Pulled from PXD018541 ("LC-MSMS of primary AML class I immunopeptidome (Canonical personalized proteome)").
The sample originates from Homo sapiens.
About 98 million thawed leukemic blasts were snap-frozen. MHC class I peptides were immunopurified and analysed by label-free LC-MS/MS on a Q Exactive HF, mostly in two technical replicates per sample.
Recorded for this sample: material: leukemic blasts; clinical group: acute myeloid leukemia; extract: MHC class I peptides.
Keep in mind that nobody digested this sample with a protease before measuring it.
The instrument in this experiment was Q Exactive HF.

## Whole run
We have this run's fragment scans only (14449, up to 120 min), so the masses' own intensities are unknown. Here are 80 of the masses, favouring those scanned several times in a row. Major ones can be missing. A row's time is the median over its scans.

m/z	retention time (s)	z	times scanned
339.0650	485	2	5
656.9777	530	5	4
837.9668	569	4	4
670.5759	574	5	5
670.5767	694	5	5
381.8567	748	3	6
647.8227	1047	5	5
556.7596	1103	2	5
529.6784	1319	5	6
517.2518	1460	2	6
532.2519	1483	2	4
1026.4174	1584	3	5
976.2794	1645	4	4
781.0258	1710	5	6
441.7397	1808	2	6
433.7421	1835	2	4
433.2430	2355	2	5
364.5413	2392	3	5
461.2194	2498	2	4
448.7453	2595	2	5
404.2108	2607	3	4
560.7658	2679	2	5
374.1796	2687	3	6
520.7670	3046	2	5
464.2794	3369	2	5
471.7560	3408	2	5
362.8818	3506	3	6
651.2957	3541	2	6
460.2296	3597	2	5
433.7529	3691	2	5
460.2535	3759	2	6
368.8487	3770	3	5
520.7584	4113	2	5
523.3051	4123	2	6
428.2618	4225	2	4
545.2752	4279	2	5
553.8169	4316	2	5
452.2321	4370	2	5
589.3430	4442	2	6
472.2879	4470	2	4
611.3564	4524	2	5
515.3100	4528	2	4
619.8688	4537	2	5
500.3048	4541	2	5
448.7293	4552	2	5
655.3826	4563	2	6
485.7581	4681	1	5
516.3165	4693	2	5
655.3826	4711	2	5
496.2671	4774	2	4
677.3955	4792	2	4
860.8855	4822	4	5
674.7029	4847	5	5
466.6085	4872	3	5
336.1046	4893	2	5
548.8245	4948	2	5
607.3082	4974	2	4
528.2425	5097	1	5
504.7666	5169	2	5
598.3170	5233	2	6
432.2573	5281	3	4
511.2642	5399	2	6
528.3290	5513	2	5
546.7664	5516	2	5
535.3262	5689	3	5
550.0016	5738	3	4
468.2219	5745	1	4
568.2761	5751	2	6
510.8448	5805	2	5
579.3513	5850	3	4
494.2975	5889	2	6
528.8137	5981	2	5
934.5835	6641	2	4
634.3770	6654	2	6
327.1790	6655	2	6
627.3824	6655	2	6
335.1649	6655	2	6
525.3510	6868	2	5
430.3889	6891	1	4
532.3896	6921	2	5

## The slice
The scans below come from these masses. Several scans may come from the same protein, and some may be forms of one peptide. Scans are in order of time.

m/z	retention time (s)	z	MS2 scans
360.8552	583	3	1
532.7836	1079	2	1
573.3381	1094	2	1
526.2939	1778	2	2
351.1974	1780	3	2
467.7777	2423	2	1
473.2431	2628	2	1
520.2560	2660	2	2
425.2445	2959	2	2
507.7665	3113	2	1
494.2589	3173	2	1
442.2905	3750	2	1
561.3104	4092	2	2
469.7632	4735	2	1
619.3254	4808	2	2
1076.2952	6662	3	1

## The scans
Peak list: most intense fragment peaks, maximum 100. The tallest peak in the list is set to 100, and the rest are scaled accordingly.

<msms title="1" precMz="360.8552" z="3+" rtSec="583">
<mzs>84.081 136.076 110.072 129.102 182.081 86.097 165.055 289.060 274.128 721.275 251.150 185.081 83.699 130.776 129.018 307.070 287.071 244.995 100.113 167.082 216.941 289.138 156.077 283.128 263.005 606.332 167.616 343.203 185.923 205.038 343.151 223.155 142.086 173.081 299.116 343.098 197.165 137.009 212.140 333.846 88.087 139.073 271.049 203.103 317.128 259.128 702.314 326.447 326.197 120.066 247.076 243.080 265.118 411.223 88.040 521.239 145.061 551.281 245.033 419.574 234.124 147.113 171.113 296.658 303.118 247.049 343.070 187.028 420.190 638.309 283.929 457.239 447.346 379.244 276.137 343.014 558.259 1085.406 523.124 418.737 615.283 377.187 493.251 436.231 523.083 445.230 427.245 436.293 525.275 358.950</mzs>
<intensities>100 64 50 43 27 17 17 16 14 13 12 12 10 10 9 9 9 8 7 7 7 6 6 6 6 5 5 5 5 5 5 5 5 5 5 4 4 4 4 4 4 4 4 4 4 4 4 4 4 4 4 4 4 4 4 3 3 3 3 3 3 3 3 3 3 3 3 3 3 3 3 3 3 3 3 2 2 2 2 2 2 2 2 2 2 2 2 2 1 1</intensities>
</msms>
Peak identities: 84.081 [immonium K-NH3], 86.097 [immonium L/I], 110.072 [immonium H], 136.076 [immonium Y], 182.081 [y1], 265.118 [y2-H2O], 283.128 [y2], 343.151 [y6-NH3++], 377.187 [M[Oxidation]KT internal], 379.244 [b3], 411.223 [y3], 420.190 [y7++], 551.281 [y5-CH4SO], 558.259 [y4], 606.332 [b6-CH4SO], 615.283 [y5], 702.314 [y6]
Possible peptides:
1. KLHSGM[Oxidation]KTY: 0.99

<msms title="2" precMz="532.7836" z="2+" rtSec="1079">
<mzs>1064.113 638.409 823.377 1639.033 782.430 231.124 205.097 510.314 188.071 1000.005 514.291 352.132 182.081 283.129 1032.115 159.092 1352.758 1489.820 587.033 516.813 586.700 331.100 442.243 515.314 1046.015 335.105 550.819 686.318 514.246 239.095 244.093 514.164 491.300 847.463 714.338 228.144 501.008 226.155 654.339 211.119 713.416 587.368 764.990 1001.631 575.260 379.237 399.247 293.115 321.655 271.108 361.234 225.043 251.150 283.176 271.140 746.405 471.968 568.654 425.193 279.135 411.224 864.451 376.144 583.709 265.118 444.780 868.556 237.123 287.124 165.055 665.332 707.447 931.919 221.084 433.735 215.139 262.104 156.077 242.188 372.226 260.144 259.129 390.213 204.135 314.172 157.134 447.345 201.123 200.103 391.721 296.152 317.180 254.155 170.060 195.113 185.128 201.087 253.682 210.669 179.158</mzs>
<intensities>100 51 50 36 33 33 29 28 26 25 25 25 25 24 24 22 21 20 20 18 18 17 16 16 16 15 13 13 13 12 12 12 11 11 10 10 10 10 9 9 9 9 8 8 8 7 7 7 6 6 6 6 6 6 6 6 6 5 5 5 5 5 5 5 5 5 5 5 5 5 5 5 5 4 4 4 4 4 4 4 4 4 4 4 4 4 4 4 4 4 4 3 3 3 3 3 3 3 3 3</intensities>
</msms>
Relative to scan 1, this peptide measures about 15.99 Da lighter. Recurring here: scan 1's y1, y2 and y3. Moved by the same mass: that scan's y6 to 686.318.
Peak identities: 182.081 [y1], 242.188 [b2], 265.118 [y2-H2O], 283.129 [y2], 361.234 [b3-H2O], 391.721 [b7++], 411.224 [y3], 433.735 [b8-NH3++], 442.243 [b8++], 654.339 [b6], 686.318 [y6], 782.430 [b7], 823.377 [y7]
Possible peptides:
1. KLHSGMKTY: 0.98

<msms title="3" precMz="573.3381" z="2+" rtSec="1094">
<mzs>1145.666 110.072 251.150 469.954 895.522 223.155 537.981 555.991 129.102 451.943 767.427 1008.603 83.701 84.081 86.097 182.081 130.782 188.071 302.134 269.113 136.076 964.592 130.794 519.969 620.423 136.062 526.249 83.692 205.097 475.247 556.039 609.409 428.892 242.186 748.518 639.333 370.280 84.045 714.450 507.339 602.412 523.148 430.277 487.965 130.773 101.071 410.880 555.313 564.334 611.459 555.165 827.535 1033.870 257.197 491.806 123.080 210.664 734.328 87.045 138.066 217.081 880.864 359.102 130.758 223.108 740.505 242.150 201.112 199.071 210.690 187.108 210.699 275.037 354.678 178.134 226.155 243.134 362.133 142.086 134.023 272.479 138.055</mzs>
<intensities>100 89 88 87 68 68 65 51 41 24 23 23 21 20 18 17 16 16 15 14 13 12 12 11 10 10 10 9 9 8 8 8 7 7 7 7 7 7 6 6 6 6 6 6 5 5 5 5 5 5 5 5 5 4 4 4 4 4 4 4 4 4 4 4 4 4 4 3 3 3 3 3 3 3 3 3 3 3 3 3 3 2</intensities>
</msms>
Peak identities: 84.045 [immonium E-H2O], 84.081 [immonium K-NH3], 86.097 [immonium L/I], 110.072 [immonium H], 136.076 [immonium Y], 182.081 [y1], 199.071 [ES-H2O internal], 217.081 [ES internal], 223.155 [a2], 242.186 [LK internal], 251.150 [b2], 257.197 [KK internal], 269.113 [y2], 370.280 [LKK internal], 430.277 [b7-H2O++], 507.339 [b4], 526.249 [y4], 564.334 [parent-H2O++], 602.412 [b5-H2O], 620.423 [b5], 639.333 [y5], 748.518 [b6], 767.427 [y6], 895.522 [y7], 964.592 [b8], 1008.603 [y8], 1145.666 [parent]
Possible peptides:
1. HLKKLKESY: 0.99

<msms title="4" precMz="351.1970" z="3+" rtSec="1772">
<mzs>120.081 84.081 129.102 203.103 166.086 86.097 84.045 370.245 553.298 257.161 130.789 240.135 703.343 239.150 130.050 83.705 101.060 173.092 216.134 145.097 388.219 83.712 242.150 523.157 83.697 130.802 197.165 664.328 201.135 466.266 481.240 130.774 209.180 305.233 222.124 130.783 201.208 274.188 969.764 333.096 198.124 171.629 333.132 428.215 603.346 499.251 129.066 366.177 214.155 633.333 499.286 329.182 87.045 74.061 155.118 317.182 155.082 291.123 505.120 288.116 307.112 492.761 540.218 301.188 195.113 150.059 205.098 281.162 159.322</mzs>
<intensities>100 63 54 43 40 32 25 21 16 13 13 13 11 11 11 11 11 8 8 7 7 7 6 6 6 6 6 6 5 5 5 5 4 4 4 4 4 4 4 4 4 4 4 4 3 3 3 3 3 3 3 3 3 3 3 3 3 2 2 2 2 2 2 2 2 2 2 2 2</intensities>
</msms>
Peak identities: 74.061 [immonium T], 84.045 [immonium E-H2O], 84.081 [immonium K-NH3], 86.097 [immonium L/I], 120.081 [b2-H2O++], 166.086 [y1], 239.150 [b2-H2O], 240.135 [b2-NH3], 257.161 [b2], 301.188 [KTA internal], 317.182 [SKT internal], 370.245 [b3], 388.219 [SKTA internal], 466.266 [y4], 499.286 [b4], 553.298 [y5], 664.328 [y6-H2O]
Possible peptides:
1. KQIESKTAF: 0.99

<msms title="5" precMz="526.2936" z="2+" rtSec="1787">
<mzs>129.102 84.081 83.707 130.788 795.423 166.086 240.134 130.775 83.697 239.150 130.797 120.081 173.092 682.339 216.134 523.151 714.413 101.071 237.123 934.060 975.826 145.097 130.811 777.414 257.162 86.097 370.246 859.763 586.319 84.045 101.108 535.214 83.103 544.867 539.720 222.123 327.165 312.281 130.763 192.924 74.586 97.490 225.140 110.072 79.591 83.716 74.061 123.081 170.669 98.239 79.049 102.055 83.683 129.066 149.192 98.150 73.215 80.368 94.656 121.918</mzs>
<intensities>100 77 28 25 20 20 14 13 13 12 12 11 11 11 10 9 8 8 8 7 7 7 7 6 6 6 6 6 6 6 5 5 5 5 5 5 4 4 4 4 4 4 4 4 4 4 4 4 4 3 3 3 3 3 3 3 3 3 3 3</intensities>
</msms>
Same neutral mass as scan 4, in a different charge state and at about the same time. Shared peaks include scan 4's b2, b3 and y1.
Peak identities: 74.061 [immonium T], 84.045 [immonium E-H2O], 84.081 [immonium K-NH3], 86.097 [immonium L/I], 101.071 [immonium Q], 101.108 [a1], 102.055 [immonium E], 120.081 [immonium F], 166.086 [y1], 237.123 [y2], 239.150 [b2-H2O], 240.134 [b2-NH3], 257.162 [b2], 370.246 [b3], 586.319 [b5], 682.339 [y6], 714.413 [b6], 777.414 [y7-H2O], 795.423 [y7]
Possible peptides:
1. KQIESKTAF: 0.99

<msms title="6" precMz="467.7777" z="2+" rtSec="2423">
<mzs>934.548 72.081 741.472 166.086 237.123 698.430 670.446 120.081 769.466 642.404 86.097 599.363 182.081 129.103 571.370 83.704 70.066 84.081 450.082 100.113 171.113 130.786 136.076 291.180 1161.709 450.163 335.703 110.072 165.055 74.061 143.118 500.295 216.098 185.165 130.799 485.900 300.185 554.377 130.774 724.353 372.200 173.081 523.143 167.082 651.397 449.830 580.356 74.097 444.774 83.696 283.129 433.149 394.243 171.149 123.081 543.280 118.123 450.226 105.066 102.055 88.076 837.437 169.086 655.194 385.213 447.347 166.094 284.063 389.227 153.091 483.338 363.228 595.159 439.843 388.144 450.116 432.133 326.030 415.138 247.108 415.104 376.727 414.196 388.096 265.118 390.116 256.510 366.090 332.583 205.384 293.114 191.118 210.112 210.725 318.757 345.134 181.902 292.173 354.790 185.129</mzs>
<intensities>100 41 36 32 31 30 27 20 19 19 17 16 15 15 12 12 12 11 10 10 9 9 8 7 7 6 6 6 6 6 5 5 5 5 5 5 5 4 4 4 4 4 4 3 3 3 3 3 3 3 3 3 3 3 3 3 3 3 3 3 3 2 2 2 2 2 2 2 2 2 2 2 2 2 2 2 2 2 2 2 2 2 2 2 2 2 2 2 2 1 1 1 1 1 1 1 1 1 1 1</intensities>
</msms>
Peak identities: 72.081 [immonium V], 84.081 [immonium K-NH3], 120.081 [immonium F], 166.086 [y1], 216.098 [b2], 237.123 [y2], 291.180 [b5-H2O++], 300.185 [b5++], 372.200 [b3], 376.727 [b7-NH3++], 483.338 [RKVV internal], 500.295 [b4], 571.370 [a5], 599.363 [b5], 698.430 [b6], 741.472 [a7], 769.466 [b7], 934.548 [parent]
Possible peptides:
1. SQRKVVAF: 0.99

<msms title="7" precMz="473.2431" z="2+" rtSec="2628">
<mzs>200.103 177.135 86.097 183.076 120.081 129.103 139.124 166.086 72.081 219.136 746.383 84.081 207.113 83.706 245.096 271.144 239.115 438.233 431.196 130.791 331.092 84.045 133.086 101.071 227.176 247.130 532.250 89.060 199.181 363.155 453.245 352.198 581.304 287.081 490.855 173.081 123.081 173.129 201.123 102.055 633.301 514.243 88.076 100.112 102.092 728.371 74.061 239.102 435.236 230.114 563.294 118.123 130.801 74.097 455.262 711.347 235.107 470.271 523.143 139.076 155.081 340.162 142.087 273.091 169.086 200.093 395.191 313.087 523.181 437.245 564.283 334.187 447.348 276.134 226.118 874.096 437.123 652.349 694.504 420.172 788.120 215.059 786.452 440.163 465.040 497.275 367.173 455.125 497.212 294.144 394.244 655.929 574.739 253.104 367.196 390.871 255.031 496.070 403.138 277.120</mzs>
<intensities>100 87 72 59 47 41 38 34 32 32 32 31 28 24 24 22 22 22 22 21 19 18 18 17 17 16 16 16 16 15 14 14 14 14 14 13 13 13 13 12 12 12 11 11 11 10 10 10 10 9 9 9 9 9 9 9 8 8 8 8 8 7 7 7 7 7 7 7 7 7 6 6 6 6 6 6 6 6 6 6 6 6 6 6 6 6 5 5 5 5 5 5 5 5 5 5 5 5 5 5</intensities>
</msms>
Peak identities: 74.061 [immonium T], 84.045 [immonium Q-NH3], 86.097 [immonium L/I], 101.071 [immonium Q], 120.081 [immonium F], 166.086 [y1], 183.076 [b2-NH3], 200.103 [b2], 276.134 [y2-H2O], 277.120 [y2-NH3], 294.144 [y2], 334.187 [LTH-H2O internal], 340.162 [THT internal], 352.198 [LTH internal], 367.173 [HTQ internal], 395.191 [y3], 453.245 [LTHT internal], 514.243 [y4-H2O], 532.250 [y4], 633.301 [y5], 652.349 [b6], 728.371 [y6-H2O], 746.383 [y6]
Possible peptides:
1. AQLTHTQF: 0.99

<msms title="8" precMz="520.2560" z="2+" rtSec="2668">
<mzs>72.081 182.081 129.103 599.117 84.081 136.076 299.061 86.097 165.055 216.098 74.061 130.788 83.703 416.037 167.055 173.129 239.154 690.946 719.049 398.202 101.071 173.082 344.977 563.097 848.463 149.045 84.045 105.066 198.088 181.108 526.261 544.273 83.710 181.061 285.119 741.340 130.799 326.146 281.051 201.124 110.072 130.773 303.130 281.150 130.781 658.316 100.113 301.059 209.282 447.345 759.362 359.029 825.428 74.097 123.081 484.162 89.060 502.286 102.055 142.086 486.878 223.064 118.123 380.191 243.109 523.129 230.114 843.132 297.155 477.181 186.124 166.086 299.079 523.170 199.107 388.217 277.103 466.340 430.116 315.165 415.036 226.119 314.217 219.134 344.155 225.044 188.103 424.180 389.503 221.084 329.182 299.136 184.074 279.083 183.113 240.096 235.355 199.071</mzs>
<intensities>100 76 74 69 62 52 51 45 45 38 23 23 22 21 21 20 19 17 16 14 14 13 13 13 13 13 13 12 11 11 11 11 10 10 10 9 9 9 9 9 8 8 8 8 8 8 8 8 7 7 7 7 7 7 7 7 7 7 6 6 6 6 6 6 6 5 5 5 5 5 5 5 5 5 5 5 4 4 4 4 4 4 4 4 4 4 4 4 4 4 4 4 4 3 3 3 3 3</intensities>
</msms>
Peak identities: 72.081 [immonium V], 74.061 [immonium T], 84.045 [immonium Q-NH3], 86.097 [immonium L/I], 101.071 [immonium Q], 136.076 [immonium Y], 182.081 [y1], 188.103 [a2], 198.088 [b2-H2O], 199.071 [b2-NH3], 216.098 [b2], 281.150 [y2], 285.119 [b3-H2O], 297.155 [NTV-H2O internal], 303.130 [b3], 315.165 [NTV internal], 326.146 [QNT-H2O internal], 329.182 [QSI internal], 344.155 [QNT internal], 398.202 [b4-H2O], 526.261 [b5-H2O], 544.273 [b5], 658.316 [b6], 759.362 [b7]
Possible peptides:
1. SQSIQNTVY: 0.99

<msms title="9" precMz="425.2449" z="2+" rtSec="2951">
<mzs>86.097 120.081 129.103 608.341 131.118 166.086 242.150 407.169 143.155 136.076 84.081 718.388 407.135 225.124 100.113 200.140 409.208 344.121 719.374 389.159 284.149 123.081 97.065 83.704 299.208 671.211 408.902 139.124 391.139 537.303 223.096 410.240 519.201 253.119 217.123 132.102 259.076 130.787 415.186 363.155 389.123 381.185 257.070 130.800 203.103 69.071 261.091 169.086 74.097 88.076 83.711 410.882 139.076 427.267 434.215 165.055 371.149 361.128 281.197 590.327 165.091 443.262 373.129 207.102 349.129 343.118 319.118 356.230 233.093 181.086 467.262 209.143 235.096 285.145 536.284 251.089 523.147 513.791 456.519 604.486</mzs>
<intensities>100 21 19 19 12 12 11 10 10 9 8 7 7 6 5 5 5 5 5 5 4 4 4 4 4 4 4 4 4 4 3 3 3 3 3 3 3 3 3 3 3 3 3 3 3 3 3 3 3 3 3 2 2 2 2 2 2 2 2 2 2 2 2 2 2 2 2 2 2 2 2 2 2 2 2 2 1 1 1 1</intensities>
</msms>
Peak identities: 84.081 [immonium K-NH3], 86.097 [immonium L/I], 120.081 [immonium F], 166.086 [y1], 200.140 [AK internal], 225.124 [b2-NH3], 242.150 [b2], 253.119 [y2], 299.208 [AKV internal], 356.230 [AKVG internal], 409.208 [y4], 427.267 [QAKV internal], 537.303 [y5], 590.327 [y6-H2O], 608.341 [y6], 718.388 [y7-H2O], 719.374 [y7-NH3]
Possible peptides:
1. IQAKVGSF: 0.99

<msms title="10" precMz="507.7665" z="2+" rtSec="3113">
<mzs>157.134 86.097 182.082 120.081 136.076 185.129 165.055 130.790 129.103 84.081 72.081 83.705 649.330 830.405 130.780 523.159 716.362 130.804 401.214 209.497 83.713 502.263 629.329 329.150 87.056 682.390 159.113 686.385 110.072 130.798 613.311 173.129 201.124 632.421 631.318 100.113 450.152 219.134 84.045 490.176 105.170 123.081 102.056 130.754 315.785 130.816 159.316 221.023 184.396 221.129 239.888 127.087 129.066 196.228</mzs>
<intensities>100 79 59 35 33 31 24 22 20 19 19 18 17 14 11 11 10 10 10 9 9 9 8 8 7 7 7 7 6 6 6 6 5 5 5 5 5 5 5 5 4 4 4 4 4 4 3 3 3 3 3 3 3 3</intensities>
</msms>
Peak identities: 84.081 [immonium K-NH3], 86.097 [immonium L/I], 87.056 [immonium N], 120.081 [immonium F], 136.076 [immonium Y], 157.134 [a2], 182.082 [y1], 185.129 [b2], 329.150 [y2], 401.214 [NSKA internal], 629.329 [y5], 686.385 [b7], 716.362 [y6], 830.405 [y7]
Possible peptides:
1. ALNSKATFY: 0.99

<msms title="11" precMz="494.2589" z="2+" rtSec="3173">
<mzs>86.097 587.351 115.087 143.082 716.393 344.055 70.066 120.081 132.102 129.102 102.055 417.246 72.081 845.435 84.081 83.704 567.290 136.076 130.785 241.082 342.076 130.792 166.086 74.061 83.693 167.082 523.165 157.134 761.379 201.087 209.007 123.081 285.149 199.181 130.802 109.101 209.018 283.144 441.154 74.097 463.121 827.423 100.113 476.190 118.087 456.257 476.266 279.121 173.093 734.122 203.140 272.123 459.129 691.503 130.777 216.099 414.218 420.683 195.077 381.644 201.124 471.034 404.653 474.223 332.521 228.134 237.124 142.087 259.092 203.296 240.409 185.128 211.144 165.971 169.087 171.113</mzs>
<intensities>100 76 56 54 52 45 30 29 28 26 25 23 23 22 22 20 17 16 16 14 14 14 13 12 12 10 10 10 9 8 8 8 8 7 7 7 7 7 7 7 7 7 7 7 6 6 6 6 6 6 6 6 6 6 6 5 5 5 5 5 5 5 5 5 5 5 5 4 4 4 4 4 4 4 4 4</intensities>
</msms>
Peak identities: 86.097 [immonium L/I], 102.055 [immonium E], 115.087 [a2], 132.102 [y1], 143.082 [b2], 171.113 [GL internal], 173.093 [AE-CO internal], 201.087 [AE internal], 241.082 [EE-H2O internal], 259.092 [EE internal], 272.123 [b3], 414.218 [y7-H2O++], 417.246 [y3], 456.257 [EGLR internal], 587.351 [y5], 716.393 [y6], 827.423 [y7-H2O], 845.435 [y7]
Possible peptides:
1. AAEEGLREL: 0.90

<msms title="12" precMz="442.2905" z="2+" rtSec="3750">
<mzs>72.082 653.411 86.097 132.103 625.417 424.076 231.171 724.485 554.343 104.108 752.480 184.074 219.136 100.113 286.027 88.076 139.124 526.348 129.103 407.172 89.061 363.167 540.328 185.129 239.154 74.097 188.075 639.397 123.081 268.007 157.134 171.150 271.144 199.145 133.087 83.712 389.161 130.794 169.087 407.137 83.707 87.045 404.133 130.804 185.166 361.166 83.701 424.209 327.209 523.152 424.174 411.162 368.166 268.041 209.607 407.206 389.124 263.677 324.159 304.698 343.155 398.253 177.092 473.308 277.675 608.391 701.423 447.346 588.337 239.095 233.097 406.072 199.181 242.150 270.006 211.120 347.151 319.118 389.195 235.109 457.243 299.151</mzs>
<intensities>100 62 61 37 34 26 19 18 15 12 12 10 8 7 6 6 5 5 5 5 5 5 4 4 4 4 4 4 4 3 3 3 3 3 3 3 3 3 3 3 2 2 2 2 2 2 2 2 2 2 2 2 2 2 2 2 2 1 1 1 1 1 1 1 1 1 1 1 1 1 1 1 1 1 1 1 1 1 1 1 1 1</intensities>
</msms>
Peak identities: 72.082 [immonium V], 86.097 [immonium L/I], 132.103 [y1], 171.150 [VV-CO internal], 199.145 [VV internal], 219.136 [b4-H2O++], 231.171 [y2], 242.150 [b2], 277.675 [b5++], 327.209 [b6++], 398.253 [b3], 526.348 [a5], 554.343 [b5], 625.417 [a6], 653.411 [b6], 724.485 [a7], 752.480 [b7]
Possible peptides:
1. LQRGVVVL: 0.85
2. IQRGVVVI: 0.10
These differ only by I and L, which have the same mass.

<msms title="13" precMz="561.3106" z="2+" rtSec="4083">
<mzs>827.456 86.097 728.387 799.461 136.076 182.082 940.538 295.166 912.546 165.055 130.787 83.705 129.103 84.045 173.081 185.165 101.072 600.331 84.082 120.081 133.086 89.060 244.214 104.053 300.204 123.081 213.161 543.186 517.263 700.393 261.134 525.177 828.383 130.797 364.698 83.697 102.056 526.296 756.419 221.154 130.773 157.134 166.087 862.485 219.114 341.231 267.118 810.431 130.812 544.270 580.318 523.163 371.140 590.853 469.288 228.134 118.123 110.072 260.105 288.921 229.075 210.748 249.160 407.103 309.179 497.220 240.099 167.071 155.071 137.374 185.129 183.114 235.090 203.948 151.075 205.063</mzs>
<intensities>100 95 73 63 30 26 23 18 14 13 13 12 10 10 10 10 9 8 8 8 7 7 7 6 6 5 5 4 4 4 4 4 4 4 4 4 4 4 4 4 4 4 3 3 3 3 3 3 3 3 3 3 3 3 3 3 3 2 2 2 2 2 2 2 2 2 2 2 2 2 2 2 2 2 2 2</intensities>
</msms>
Peak identities: 84.045 [immonium Q-NH3], 86.097 [immonium L/I], 101.072 [immonium Q], 104.053 [immonium M], 136.076 [immonium Y], 157.134 [a2], 182.082 [y1], 185.129 [b2], 185.165 [VL-CO internal], 213.161 [VL internal], 228.134 [QV internal], 260.105 [QM internal], 295.166 [y2], 341.231 [b3], 364.698 [b6++], 469.288 [b4], 544.270 [RQMQ internal], 600.331 [b5], 700.393 [a6], 728.387 [b6], 799.461 [a7], 810.431 [b7-NH3], 827.456 [b7], 912.546 [a8], 940.538 [b8]
Possible peptides:
1. ALRQMQVLY: 0.99

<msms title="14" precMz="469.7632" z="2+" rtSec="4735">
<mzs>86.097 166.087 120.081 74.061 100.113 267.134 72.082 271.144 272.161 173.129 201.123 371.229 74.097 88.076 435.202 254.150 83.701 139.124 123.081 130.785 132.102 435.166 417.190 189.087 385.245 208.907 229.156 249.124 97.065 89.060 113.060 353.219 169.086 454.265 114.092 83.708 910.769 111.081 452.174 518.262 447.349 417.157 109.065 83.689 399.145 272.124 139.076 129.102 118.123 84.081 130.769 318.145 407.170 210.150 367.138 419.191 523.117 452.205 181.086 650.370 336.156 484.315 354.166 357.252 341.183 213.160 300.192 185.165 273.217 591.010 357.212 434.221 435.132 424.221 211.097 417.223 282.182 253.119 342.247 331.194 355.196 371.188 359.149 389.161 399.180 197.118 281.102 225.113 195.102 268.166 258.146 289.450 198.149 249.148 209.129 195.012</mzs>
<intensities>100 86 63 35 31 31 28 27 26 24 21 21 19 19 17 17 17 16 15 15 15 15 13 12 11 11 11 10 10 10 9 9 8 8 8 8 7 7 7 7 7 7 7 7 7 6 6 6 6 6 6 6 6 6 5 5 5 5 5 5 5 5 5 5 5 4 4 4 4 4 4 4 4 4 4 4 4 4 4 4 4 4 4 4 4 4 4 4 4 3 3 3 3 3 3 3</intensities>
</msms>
Peak identities: 72.082 [immonium V], 74.061 [immonium T], 86.097 [immonium L/I], 120.081 [immonium F], 166.087 [y1], 173.129 [a2], 201.123 [b2], 249.124 [y2-H2O], 254.150 [b3-H2O], 267.134 [y2], 272.161 [b3], 336.156 [y3-H2O], 354.166 [y3], 357.252 [a4], 371.229 [SALV internal], 385.245 [b4], 484.315 [b5]
Possible peptides:
1. ISALVTSTF: 0.99

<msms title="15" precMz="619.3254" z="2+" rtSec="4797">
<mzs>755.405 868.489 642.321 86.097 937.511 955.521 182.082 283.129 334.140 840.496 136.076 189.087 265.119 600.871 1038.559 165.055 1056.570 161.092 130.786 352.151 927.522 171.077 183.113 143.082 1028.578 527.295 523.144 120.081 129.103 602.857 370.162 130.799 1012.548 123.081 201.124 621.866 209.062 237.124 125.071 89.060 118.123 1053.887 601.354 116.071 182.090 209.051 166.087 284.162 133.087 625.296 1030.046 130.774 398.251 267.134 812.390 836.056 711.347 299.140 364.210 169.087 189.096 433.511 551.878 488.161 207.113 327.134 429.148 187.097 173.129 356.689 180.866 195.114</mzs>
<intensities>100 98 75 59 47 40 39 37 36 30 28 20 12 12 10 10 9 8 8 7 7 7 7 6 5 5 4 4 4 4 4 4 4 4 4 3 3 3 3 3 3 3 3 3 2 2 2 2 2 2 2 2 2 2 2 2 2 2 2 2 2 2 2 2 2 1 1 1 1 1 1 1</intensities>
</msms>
Peak identities: 86.097 [immonium L/I], 136.076 [immonium Y], 161.092 [ST-CO internal], 171.077 [ST-H2O internal], 173.129 [LS-CO internal], 182.082 [y1], 183.113 [LS-H2O internal], 189.087 [ST internal], 201.124 [LS internal], 265.119 [y2-H2O], 283.129 [y2], 352.151 [y3-H2O], 370.162 [y3], 398.251 [b3], 527.295 [b4], 625.296 [b5-NH3], 642.321 [b5], 755.405 [b6], 840.496 [a7], 868.489 [b7], 927.522 [a8], 937.511 [b8-H2O], 955.521 [b8], 1028.578 [a9], 1038.559 [b9-H2O], 1056.570 [b9]
Possible peptides:
1. RQLEDILSTY: 0.99

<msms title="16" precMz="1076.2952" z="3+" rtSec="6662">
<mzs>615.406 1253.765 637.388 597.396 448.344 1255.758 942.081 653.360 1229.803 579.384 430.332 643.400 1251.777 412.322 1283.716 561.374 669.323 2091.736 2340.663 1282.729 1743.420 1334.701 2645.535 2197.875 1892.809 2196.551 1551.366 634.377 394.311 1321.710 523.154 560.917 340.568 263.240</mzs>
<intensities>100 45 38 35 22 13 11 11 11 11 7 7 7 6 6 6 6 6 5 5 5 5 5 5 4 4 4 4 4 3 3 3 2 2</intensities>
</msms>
Peak identities: nothing assigned
Possible peptides: not identified

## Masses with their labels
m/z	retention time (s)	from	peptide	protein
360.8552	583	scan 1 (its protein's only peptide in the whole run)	KLHSGM[Oxidation]KTY	ZBTB16 (rests on one peptide)
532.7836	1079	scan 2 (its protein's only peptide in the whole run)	KLHSGMKTY	ZBTB16 (rests on one peptide)
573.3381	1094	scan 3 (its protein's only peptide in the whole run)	HLKKLKESY	SUMO1 (rests on one peptide)
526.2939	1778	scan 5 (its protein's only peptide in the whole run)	KQIESKTAF	TXN (rests on one peptide)
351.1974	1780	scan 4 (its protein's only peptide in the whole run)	KQIESKTAF	TXN (rests on one peptide)
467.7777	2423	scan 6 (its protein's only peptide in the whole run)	SQRKVVAF	B3GNTL1 (rests on one peptide)
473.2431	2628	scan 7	AQLTHTQF	SPEN
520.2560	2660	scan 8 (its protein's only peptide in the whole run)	SQSIQNTVY	CNOT10 (rests on one peptide)
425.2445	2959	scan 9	IQAKVGSF	CASP2
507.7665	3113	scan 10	ALNSKATFY	IQGAP1
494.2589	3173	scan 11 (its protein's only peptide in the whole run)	AAEEGLREL	DAPK3 (rests on one peptide)
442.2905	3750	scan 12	LQRGVVVL	AKR1C1 (or a close relative)
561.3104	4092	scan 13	ALRQMQVLY	STAT5A
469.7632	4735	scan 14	ISALVTSTF	STAT5A (or a close relative)
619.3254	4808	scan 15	RQLEDILSTY	TXLNA
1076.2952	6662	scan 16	unknown	-

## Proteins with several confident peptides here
- Scans 13 and 14: 2 peptides of Signal transducer and activator of transcription 5A (STAT5A, P42229). These scans cover residues 14-22 and 324-332 of its 794 residues. 1 of the peptides could also come from a close relative.